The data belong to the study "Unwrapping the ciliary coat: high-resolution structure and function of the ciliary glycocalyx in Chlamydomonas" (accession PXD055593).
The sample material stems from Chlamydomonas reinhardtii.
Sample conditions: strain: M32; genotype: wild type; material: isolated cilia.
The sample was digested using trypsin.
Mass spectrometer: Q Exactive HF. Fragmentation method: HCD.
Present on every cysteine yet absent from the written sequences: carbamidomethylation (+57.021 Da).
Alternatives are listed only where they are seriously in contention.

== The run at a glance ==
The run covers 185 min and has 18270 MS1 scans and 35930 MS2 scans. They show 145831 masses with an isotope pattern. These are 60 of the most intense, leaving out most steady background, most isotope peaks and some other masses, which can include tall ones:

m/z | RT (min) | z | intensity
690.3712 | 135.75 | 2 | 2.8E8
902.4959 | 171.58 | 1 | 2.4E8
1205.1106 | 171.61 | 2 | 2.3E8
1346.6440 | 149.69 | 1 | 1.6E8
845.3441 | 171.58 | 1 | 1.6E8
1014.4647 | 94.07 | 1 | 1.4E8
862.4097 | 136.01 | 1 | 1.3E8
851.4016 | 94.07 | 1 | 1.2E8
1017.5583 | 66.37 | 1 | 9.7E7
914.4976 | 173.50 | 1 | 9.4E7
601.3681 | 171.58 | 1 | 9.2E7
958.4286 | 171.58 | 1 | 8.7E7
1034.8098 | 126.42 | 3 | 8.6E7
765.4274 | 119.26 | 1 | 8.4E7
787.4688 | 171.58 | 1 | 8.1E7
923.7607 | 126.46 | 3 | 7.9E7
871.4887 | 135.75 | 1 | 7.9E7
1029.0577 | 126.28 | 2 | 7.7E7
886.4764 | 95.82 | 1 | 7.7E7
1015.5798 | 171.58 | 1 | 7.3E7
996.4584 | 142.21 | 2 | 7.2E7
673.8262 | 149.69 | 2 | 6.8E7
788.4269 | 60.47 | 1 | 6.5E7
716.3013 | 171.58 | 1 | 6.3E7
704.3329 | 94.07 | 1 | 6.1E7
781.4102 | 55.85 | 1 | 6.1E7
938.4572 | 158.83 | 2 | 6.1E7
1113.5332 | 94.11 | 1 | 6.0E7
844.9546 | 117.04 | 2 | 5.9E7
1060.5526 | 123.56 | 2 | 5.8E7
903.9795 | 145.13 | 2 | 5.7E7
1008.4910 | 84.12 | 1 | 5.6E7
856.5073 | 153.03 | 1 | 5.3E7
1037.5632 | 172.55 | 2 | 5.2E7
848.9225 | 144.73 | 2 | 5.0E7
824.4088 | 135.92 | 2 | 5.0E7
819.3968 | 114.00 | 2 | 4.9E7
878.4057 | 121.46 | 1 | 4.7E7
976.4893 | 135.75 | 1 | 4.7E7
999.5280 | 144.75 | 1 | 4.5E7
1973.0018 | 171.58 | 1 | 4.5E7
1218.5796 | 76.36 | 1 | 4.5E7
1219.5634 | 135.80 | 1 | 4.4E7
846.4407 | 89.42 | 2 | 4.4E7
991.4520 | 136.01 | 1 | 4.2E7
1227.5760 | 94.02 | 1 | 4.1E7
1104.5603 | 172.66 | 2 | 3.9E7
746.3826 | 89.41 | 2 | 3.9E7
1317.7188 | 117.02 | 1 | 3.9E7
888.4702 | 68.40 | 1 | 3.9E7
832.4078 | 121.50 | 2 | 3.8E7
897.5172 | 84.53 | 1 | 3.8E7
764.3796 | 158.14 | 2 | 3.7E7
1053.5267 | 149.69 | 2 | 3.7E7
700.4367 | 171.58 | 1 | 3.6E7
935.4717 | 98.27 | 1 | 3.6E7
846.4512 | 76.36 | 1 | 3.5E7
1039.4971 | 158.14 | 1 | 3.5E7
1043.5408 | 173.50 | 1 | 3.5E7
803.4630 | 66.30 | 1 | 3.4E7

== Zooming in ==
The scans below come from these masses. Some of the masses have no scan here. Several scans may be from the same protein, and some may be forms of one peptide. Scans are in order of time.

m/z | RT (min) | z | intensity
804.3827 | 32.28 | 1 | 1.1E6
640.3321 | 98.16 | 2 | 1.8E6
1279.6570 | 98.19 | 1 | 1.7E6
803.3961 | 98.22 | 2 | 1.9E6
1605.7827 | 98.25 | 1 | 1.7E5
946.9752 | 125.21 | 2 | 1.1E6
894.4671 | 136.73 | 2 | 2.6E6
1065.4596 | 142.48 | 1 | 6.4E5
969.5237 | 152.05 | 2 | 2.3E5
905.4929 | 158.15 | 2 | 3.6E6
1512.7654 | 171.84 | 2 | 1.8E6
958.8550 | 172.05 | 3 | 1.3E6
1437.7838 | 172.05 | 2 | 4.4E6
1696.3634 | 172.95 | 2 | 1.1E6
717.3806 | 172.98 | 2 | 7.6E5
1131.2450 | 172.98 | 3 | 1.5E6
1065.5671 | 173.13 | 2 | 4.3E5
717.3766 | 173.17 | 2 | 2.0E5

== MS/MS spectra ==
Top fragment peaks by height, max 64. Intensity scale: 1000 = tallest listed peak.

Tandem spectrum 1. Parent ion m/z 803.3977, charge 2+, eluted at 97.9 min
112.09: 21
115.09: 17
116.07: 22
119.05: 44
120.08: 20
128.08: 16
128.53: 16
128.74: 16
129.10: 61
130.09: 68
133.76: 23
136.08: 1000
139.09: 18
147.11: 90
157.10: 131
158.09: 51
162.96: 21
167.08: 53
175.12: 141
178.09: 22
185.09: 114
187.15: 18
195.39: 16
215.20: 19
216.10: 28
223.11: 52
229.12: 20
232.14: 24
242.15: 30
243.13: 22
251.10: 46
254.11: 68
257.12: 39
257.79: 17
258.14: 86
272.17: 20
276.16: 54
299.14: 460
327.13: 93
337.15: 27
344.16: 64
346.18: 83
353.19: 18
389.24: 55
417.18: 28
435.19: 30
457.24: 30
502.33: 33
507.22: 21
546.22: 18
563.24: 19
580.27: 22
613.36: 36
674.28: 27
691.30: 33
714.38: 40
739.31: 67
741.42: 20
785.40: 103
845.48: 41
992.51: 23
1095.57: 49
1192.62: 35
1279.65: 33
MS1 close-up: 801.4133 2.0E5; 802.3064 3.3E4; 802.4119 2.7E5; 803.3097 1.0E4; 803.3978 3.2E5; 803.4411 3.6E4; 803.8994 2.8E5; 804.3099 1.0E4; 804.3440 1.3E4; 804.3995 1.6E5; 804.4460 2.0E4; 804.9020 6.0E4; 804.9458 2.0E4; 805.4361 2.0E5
Peptide call: YYSPSYSQQLLEK
Conf.: 99%
Annotation: y1-H2O 129.10, y1-NH3 130.09, Y immonium 136.08, y1 147.11, internal-SP-CO 157.10, internal-SP-H2O 167.08, internal-SP 185.09, internal-SQ 216.10, internal-YS-CO 223.11, internal-QL 242.15, internal-LE 243.13, internal-YS 251.10, internal-QQ 257.12, y2-H2O 258.14, y2 276.16, a2 299.14, b2 327.13, internal-SQQ 344.16, y3 389.24, internal-YSPS 435.19, internal-SQQL 457.24, y4 502.33, internal-YSQQ 507.22, internal-PSYSQ 563.24, y5-NH3 613.36, internal-PSYSQQ 691.30, y6-NH3 741.42, y7 845.48, y9 1095.57, y10 1192.62, y11 1279.65

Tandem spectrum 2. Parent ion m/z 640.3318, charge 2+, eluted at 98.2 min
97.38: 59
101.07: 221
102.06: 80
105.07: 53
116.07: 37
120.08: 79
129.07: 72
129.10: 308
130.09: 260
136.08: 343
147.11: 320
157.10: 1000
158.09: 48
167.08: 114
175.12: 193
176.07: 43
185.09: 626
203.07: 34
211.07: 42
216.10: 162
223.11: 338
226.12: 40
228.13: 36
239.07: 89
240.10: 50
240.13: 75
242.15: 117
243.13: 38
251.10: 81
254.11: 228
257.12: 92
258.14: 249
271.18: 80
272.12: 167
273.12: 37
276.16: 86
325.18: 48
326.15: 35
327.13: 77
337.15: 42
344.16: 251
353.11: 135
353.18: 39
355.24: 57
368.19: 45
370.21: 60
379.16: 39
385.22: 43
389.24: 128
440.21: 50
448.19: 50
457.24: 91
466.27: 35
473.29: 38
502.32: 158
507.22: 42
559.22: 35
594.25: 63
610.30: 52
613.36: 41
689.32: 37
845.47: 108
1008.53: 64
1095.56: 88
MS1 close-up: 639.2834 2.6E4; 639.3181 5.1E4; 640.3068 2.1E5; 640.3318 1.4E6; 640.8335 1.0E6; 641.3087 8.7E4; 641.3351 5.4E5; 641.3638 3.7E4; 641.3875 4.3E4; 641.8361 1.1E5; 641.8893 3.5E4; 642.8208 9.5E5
Compared with scan 1, this peptide measures about 326.13 Da lighter. The peaks in common include scan 1's y1, y2, y3, y4, y7 and y9.
Peptide call: SPSYSQQLLEK
Conf.: 99%
Annotation: Q immonium 101.07, E immonium 102.06, y1-H2O 129.10, y1-NH3 130.09, Y immonium 136.08, y1 147.11, a2 157.10, b2-H2O 167.08, b2 185.09, internal-SQ 216.10, internal-SY-CO 223.11, internal-QL 242.15, internal-LE 243.13, internal-SY 251.10, b3-H2O 254.11, internal-QQ 257.12, y2-H2O 258.14, b3 272.12, y2 276.16, internal-SQQ-H2O 326.15, internal-SQQ 344.16, internal-QLL 355.24, internal-QQL 370.21, internal-YSQ 379.16, y3 389.24, internal-SQQL 457.24, y4 502.32, internal-YSQQ 507.22, y5-NH3 613.36, y7 845.47, y8 1008.53, y9 1095.56

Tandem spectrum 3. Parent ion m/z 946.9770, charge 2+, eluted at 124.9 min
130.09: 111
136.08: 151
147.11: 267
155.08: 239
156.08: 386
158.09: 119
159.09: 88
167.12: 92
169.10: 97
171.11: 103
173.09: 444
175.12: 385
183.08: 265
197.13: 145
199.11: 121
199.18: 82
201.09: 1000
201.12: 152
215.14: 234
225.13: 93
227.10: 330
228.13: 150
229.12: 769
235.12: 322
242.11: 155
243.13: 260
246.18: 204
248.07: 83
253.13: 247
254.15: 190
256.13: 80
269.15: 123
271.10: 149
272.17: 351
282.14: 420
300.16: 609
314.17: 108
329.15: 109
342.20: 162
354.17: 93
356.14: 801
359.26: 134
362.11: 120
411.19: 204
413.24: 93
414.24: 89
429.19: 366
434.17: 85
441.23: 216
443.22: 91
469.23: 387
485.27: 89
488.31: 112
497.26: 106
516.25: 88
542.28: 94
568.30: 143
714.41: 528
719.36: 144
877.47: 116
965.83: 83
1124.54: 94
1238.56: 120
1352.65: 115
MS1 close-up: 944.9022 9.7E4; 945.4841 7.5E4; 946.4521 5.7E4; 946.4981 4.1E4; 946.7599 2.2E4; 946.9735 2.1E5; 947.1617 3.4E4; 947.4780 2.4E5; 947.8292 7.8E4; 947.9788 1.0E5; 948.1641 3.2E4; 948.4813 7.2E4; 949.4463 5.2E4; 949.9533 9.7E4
Peptide call: EAVEIINSCYPEEIVK
Conf.: 99%
Annotation: y1-NH3 130.09, Y immonium 136.08, y1 147.11, a2 173.09, b2-H2O 183.08, b2 201.09, y2 246.18, b3-H2O 282.14, b3 300.16, internal-VEI 342.20, internal-PEE 356.14, y3 359.26, internal-NSC 362.11, b4-H2O 411.19, internal-AVEI 413.24, b4 429.19, internal-PEEI 469.23, y4 488.31, b5 542.28, internal-PEEIV 568.30, y6 714.41, y7 877.47, y9 1124.54, y10 1238.56

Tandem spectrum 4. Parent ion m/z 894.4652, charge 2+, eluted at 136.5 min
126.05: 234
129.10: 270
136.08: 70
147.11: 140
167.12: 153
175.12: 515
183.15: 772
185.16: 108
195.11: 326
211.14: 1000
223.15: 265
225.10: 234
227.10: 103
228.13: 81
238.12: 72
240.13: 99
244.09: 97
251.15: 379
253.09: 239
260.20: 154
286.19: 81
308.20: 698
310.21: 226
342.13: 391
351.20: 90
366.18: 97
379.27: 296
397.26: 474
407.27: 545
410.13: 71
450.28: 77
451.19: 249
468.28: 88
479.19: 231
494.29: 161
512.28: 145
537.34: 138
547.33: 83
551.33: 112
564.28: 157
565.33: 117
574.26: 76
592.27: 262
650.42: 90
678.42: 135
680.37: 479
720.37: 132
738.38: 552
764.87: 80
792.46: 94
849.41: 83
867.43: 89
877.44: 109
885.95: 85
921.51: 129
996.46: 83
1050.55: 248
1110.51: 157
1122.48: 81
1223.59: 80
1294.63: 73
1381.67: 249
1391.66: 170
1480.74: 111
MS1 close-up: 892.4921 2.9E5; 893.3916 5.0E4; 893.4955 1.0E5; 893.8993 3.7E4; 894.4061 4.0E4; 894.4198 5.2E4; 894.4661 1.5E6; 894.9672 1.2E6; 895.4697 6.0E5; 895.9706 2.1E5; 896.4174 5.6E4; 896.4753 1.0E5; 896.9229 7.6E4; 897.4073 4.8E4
Peptide call: PPLVSALNEEPEDHLK
Conf.: 99%
Annotation: y1-H2O 129.10, y1 147.11, a2 167.12, internal-PL-CO 183.15, b2 195.11, internal-PL 211.14, internal-HL-CO 223.15, internal-DH-CO 225.10, internal-EP 227.10, internal-LN 228.13, internal-NE 244.09, internal-HL 251.15, internal-DH 253.09, y2 260.20, b3 308.20, internal-PLV 310.21, internal-PED 342.13, internal-DHL 366.18, y3 397.26, b4 407.27, internal-PLVSA 468.28, internal-PEDH 479.19, b5 494.29, y4 512.28, a6 537.34, b6-H2O 547.33, b6 565.33, internal-PEDHL 592.27, a7 650.42, b7 678.42, y6-H2O 720.37, y6 738.38, b14(2+) 764.87, b8 792.46, y7-H2O 849.41, y7 867.43, precursor-NH3(2+) 885.95, b9 921.51, y8 996.46, b10 1050.55, y9 1110.51, y10 1223.59, y11 1294.63, y12 1381.67, b13 1391.66, y13 1480.74

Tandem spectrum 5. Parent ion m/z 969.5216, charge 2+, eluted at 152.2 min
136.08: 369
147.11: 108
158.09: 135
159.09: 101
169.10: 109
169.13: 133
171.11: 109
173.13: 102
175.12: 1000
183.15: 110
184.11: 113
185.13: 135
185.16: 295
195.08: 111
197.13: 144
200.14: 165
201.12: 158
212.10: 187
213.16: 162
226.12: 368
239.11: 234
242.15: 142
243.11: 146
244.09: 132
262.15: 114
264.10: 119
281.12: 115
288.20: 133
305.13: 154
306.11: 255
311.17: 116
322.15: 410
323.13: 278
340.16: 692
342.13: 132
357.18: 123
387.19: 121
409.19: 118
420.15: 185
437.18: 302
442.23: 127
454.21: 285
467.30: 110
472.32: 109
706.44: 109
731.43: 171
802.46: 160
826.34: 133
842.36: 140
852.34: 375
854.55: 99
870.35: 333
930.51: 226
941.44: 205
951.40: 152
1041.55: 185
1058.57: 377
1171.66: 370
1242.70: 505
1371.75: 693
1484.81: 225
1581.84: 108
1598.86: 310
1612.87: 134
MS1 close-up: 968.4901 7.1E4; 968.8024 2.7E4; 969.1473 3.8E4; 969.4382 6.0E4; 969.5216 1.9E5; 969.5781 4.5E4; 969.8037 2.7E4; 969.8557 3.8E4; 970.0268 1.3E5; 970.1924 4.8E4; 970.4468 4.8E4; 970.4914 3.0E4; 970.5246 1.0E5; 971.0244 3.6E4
Peptide call: NPQNIEALQQAGAMALLR
Conf.: 99%
Annotation: y1-NH3 158.09, y1 175.12, a2 184.11, internal-AL 185.13, b2-NH3 195.08, b2 212.10, internal-PQ 226.12, internal-LQ 242.15, internal-QN 243.11, y2 288.20, b3-H2O 322.15, b3-NH3 323.13, b3 340.16, internal-NIE 357.18, b4-NH3 437.18, internal-EALQ 442.23, b4 454.21, y4 472.32, y7 731.43, y8 802.46, y9 930.51, y10-NH3 1041.55, y10 1058.57, y11 1171.66, y12 1242.70, y13 1371.75, y14 1484.81, y15-NH3 1581.84, y15 1598.86

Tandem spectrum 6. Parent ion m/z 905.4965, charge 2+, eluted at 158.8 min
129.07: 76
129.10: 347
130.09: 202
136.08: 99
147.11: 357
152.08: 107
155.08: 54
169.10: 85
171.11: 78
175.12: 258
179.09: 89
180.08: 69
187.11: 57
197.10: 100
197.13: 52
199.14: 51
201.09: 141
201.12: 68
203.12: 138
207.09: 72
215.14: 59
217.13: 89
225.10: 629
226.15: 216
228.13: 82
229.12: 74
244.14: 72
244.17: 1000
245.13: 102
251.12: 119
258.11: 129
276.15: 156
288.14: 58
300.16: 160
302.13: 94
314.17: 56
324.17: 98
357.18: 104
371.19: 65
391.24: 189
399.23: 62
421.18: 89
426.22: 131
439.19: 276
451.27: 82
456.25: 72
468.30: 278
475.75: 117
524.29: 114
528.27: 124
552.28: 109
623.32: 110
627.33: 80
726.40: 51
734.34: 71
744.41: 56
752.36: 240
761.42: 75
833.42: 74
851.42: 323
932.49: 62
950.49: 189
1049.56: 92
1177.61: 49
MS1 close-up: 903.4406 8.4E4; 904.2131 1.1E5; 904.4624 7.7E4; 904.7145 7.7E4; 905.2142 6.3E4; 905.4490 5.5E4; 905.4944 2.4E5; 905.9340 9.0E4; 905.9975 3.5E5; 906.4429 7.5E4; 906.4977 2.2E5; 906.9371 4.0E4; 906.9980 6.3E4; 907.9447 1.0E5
Peptide call: HSVDLAEVVVGAEIFPK
Conf.: 99%
Annotation: internal-GA 129.07, y1-H2O 129.10, y1-NH3 130.09, y1 147.11, internal-SV-H2O 169.10, internal-SV 187.11, a2 197.10, internal-VV 199.14, internal-AE 201.09, internal-DL-CO 201.12, b2-H2O 207.09, internal-FP-CO 217.13, b2 225.10, y2-H2O 226.15, internal-VGA 228.13, internal-DL 229.12, y2 244.17, internal-FP 245.13, internal-GAE 258.11, internal-DLA 300.16, internal-SVD 302.13, internal-LAE 314.17, b3 324.17, internal-VGAE 357.18, internal-GAEI 371.19, y3 391.24, internal-VDLA 399.23, b4-H2O 421.18, b8(2+) 426.22, b4 439.19, b9(2+) 475.75, a5 524.29, b5 552.28, b6 623.32, b7-H2O 734.34, b7 752.36, y7 761.42, b8-H2O 833.42, b8 851.42, b9-H2O 932.49, b9 950.49, b10 1049.56, b12 1177.61

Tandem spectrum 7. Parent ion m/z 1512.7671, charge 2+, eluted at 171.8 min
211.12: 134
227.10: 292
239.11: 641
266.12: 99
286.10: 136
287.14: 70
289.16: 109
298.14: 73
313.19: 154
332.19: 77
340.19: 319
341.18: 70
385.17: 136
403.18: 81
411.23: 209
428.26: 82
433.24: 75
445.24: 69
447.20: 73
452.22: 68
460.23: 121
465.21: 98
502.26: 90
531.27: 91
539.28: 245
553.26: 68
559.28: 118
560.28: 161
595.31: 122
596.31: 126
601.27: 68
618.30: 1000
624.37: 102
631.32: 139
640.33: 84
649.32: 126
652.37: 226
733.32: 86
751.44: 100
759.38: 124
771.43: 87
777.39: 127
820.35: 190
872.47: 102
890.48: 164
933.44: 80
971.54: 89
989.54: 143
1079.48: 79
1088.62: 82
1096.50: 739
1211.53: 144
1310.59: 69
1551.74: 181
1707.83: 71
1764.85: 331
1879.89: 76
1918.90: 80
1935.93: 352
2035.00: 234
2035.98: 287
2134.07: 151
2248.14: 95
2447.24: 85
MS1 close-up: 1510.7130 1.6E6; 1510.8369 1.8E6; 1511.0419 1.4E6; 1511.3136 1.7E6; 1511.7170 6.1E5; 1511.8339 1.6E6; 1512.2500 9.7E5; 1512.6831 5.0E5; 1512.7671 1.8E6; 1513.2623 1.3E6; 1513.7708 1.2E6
Peptide call: HTPELAQLVVGNGGVGALVDYISDSAGNNR picked at isotope +1
Conf.: 55%
Next best: HTPELAQLVVGN(deam)GGVGALVDYISDSAGNNR (confidence 45%)
Annotation (first sequence): a2 211.12, internal-PE 227.10, b2 239.11, y2 289.16, internal-LAQ 313.19, internal-PEL 340.19, internal-ISDS 403.18, internal-PELA 411.23, b4-H2O 447.20, y4 460.23, b4 465.21, y5 531.27, internal-PELAQ 539.28, b5-H2O 560.28, y6-NH3 601.27, y6 618.30, b6-H2O 631.32, b6 649.32, internal-PELAQL 652.37, y7 733.32, b7-H2O 759.38, b7 777.39, y8 820.35, b8-H2O 872.47, b8 890.48, y9 933.44, b9-H2O 971.54, b9 989.54, y10-NH3 1079.48, b10 1088.62, y10 1096.50, y11 1211.53, y12 1310.59, y15 1551.74, y17 1707.83, y18 1764.85, y20-NH3 1918.90, y20 1935.93, y21 2035.00, y22 2134.07

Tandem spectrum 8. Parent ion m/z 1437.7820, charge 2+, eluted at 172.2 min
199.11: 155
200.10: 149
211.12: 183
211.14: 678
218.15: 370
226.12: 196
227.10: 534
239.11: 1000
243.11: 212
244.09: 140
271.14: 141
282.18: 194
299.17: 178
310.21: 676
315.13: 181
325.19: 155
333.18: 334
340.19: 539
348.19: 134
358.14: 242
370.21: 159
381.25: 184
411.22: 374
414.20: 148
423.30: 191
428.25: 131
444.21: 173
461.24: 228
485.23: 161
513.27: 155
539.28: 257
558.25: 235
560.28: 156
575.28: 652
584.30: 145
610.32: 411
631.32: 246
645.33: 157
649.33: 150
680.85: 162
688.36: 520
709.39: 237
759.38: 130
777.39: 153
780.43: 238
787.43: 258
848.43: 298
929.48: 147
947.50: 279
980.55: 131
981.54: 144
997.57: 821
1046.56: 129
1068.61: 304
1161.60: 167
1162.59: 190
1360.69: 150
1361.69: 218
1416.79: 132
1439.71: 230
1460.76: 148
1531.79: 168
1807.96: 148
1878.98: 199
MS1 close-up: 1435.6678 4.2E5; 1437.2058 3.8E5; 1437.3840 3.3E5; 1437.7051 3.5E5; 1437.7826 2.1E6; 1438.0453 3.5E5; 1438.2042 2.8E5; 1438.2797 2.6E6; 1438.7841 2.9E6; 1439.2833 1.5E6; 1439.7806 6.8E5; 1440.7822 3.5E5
Peptide call: HTPELAQAVVDAGAVAYLAPLVINQDAK
Conf.: 99%
Annotation: internal-TP 199.11, internal-AQ 200.10, a2 211.12, internal-PL 211.14, y2 218.15, internal-PE 227.10, b2 239.11, internal-NQ 243.11, internal-QD 244.09, internal-AQA 271.14, internal-LAP 282.18, internal-QAV 299.17, internal-PLV 310.21, internal-QDA 315.13, y3 333.18, internal-PEL 340.19, internal-AYL 348.19, internal-NQD 358.14, internal-AQAV 370.21, internal-APLV 381.25, internal-PELA 411.22, internal-PLVI 423.30, y4-NH3 444.21, y4 461.24, internal-PELAQ 539.28, y5-NH3 558.25, b5-H2O 560.28, y5 575.28, internal-PELAQA 610.32, b6-H2O 631.32, b6 649.33, b14(2+) 680.85, y6 688.36, b7-H2O 759.38, b7 777.39, y7 787.43, b8 848.43, b9-H2O 929.48, b9 947.50, y9-NH3 980.55, y9 997.57, b10 1046.56, y10 1068.61, b11 1161.60, b11+i 1162.59, b14 1360.69, b14+i 1361.69

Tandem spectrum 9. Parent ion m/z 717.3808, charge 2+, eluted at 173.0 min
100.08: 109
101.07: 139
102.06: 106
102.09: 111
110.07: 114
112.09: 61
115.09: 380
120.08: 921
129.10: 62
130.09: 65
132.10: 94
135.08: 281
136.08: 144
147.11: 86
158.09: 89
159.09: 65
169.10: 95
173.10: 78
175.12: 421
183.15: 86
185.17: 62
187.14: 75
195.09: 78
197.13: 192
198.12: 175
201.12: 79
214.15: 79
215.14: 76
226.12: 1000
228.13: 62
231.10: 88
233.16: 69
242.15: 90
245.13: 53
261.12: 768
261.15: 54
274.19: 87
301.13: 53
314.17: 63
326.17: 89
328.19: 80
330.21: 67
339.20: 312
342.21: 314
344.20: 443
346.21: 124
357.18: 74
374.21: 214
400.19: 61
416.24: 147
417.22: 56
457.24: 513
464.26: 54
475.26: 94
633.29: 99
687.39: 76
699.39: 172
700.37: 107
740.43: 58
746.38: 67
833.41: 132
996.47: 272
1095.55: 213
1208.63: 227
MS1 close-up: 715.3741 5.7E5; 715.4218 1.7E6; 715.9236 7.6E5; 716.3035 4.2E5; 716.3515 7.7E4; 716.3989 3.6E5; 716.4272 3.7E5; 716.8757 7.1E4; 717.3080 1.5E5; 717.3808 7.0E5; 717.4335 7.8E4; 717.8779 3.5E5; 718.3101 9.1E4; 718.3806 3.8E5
Peptide call: PQLVYSLSEQNR
Conf.: 99%
Annotation: Q immonium 101.07, E immonium 102.06, R-NH3 immonium 112.09, Y immonium 136.08, y1-NH3 158.09, y1 175.12, a2 198.12, b2 226.12, b3 339.20, y3-NH3 400.19, y3 417.22, y5 633.29, y6 746.38, y7 833.41, y8 996.47, y9 1095.55, y10 1208.63

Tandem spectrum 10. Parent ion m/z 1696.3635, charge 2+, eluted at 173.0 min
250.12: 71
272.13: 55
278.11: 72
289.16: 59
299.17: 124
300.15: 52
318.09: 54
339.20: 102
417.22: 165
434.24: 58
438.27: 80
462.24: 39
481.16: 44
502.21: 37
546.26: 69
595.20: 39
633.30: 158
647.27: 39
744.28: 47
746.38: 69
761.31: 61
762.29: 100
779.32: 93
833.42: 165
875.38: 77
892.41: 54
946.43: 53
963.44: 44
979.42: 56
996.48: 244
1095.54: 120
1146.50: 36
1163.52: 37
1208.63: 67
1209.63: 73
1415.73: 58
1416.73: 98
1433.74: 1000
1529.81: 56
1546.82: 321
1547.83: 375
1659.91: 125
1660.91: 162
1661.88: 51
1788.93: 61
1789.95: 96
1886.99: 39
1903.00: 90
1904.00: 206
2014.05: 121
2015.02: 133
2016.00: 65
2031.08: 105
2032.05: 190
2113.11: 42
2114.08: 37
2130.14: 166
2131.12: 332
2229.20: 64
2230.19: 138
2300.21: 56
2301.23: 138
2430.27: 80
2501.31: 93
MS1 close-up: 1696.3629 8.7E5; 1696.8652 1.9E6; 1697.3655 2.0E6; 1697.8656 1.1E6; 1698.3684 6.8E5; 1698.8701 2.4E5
Compared with scan 9, the neutral mass is about 1957.97 Da heavier. The two peak together, so the shorter may have broken off the longer in the ion source. The peaks in common include that scan's y3, y5, y6, y7, y8, y9 and y10.
Peptide call: LANYSDDLAEAVVQNEILPQLVYSLSEQNR
Conf.: 99%
Annotation: internal-NY-CO 250.12, internal-NY 278.11, y2 289.16, b3 299.17, internal-DLA 300.15, internal-SDD 318.09, internal-LPQ 339.20, y3 417.22, a4 434.24, internal-PQLV 438.27, b4 462.24, internal-YSDD 481.16, y4 546.26, y5 633.30, b6-NH3 647.27, y6 746.38, b7-H2O 761.31, b7-NH3 762.29, b7 779.32, y7 833.42, b8-NH3 875.38, b8 892.41, b9-NH3 946.43, b9 963.44, y8 996.48, y9 1095.54, b11-NH3 1146.50, b11 1163.52, y10 1208.63, y10+i 1209.63, y12-H2O 1415.73, y12-NH3 1416.73, y12 1433.74, y13-NH3 1529.81, y13 1546.82, y13+i 1547.83, y14 1659.91, y14+i 1660.91, y16 1903.00, y18-NH3 2113.11, y18 2130.14, y18+i 2131.12, y19 2229.20, y19+i 2230.19, y20 2300.21

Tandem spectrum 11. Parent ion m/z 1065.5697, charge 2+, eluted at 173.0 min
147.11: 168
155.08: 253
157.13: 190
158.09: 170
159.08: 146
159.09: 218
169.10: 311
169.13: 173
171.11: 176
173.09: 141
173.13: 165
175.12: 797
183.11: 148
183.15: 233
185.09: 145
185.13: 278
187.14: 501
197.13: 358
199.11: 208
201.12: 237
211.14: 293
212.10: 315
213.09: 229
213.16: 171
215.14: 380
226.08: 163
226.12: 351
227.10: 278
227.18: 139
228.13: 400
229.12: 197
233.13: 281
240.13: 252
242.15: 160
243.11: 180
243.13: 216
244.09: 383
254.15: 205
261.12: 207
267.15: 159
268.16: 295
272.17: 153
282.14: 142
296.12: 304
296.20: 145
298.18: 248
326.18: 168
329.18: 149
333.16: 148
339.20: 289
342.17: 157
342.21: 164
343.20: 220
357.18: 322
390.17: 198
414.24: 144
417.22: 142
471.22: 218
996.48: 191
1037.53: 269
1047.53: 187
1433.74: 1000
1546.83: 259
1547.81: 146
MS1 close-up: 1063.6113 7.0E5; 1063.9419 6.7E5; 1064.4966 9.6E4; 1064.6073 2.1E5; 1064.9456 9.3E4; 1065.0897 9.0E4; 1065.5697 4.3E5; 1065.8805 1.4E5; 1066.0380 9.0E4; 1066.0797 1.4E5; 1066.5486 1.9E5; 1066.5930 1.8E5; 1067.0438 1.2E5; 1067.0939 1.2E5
Relative to scan 9, this peptide measures about 696.38 Da heavier. Recurring here: that scan's y1, y3 and y8.
Peptide call: VQNEILPQLVYSLSEQNR
Conf.: 70%
Next best: something else (confidence 30%)
Annotation: y1-NH3 158.09, y1 175.12, b2 228.13, internal-LPQ 339.20, b3 342.17, internal-NEI 357.18, y3 417.22, b4 471.22, y8 996.48, y12 1433.74, y13 1546.83

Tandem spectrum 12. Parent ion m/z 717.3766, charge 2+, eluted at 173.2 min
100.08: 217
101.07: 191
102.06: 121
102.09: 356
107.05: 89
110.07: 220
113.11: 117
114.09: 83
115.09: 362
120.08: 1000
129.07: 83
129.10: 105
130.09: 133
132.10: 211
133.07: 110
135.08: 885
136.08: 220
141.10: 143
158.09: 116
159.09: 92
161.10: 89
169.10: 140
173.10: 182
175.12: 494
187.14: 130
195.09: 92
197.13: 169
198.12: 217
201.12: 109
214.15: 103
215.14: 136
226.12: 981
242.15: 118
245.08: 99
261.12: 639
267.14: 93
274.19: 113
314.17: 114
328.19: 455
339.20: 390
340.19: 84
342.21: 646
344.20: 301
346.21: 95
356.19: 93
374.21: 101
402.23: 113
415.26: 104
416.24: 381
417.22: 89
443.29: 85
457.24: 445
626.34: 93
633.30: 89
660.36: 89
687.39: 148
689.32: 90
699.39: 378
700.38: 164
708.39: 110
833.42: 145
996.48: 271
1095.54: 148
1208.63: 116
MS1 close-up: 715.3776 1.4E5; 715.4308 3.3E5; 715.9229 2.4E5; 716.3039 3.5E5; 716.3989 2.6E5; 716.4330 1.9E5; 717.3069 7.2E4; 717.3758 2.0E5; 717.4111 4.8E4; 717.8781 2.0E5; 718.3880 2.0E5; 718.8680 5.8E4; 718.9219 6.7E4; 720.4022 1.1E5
The same precursor as scan 9 and at about the same time. Shared peaks include scan 9's b3, y1, y3, y5, y7, y8, y9 and y10.
Peptide call: PQLVYSLSEQNR
Conf.: 99%
Annotation: Q immonium 101.07, E immonium 102.06, Y immonium 136.08, y1-NH3 158.09, y1 175.12, a2 198.12, b2 226.12, b3 339.20, y3 417.22, y5 633.30, y7 833.42, y8 996.48, y9 1095.54, y10 1208.63

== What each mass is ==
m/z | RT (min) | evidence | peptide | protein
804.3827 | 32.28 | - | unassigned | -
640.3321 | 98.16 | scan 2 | SPSYSQQLLEK | Sperm-associated antigen 6 (A0A2K3DEG1)
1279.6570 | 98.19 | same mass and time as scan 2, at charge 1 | SPSYSQQLLEK | Sperm-associated antigen 6 (A0A2K3DEG1)
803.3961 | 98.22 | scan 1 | YYSPSYSQQLLEK | Sperm-associated antigen 6 (A0A2K3DEG1)
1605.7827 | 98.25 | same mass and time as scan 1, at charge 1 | YYSPSYSQQLLEK | Sperm-associated antigen 6 (A0A2K3DEG1)
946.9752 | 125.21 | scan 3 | EAVEIINSCYPEEIVK | Sperm-associated antigen 6 (A0A2K3DEG1)
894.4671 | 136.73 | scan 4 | PPLVSALNEEPEDHLK | Sperm-associated antigen 6 (A0A2K3DEG1)
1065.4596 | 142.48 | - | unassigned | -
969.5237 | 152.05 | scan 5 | NPQNIEALQQAGAMALLR | Sperm-associated antigen 6 (A0A2K3DEG1)
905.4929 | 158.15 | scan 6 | HSVDLAEVVVGAEIFPK | Sperm-associated antigen 6 (A0A2K3DEG1)
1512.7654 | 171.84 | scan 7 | HTPELAQLVVGNGGVGALVDYISDSAGNNR picked at isotope +1 (uncertain) | Sperm-associated antigen 6 (A0A2K3DEG1)
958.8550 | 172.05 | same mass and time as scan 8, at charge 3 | HTPELAQAVVDAGAVAYLAPLVINQDAK | Sperm-associated antigen 6 (A0A2K3DEG1)
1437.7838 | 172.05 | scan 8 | HTPELAQAVVDAGAVAYLAPLVINQDAK | Sperm-associated antigen 6 (A0A2K3DEG1)
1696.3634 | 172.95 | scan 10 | LANYSDDLAEAVVQNEILPQLVYSLSEQNR | Sperm-associated antigen 6 (A0A2K3DEG1)
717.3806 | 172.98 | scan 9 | PQLVYSLSEQNR | Sperm-associated antigen 6 (A0A2K3DEG1)
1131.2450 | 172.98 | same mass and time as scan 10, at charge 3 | LANYSDDLAEAVVQNEILPQLVYSLSEQNR | Sperm-associated antigen 6 (A0A2K3DEG1)
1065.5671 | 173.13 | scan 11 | VQNEILPQLVYSLSEQNR (uncertain) | Sperm-associated antigen 6 (A0A2K3DEG1), if the peptide is right
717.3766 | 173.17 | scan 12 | PQLVYSLSEQNR | Sperm-associated antigen 6 (A0A2K3DEG1)

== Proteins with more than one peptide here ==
- Scans 1, 2, 3, 4, 5, 6, 7, 8, 9, 10 and 12: 10 peptides of Sperm-associated antigen 6 (CHLRE_09g394251v5, A0A2K3DEG1). These scans cover residues 30-47, 68-97, 197-224, 239-255, 281-310, 338-353 and 473-501 of its 512 residues. Scan 11 may belong here too.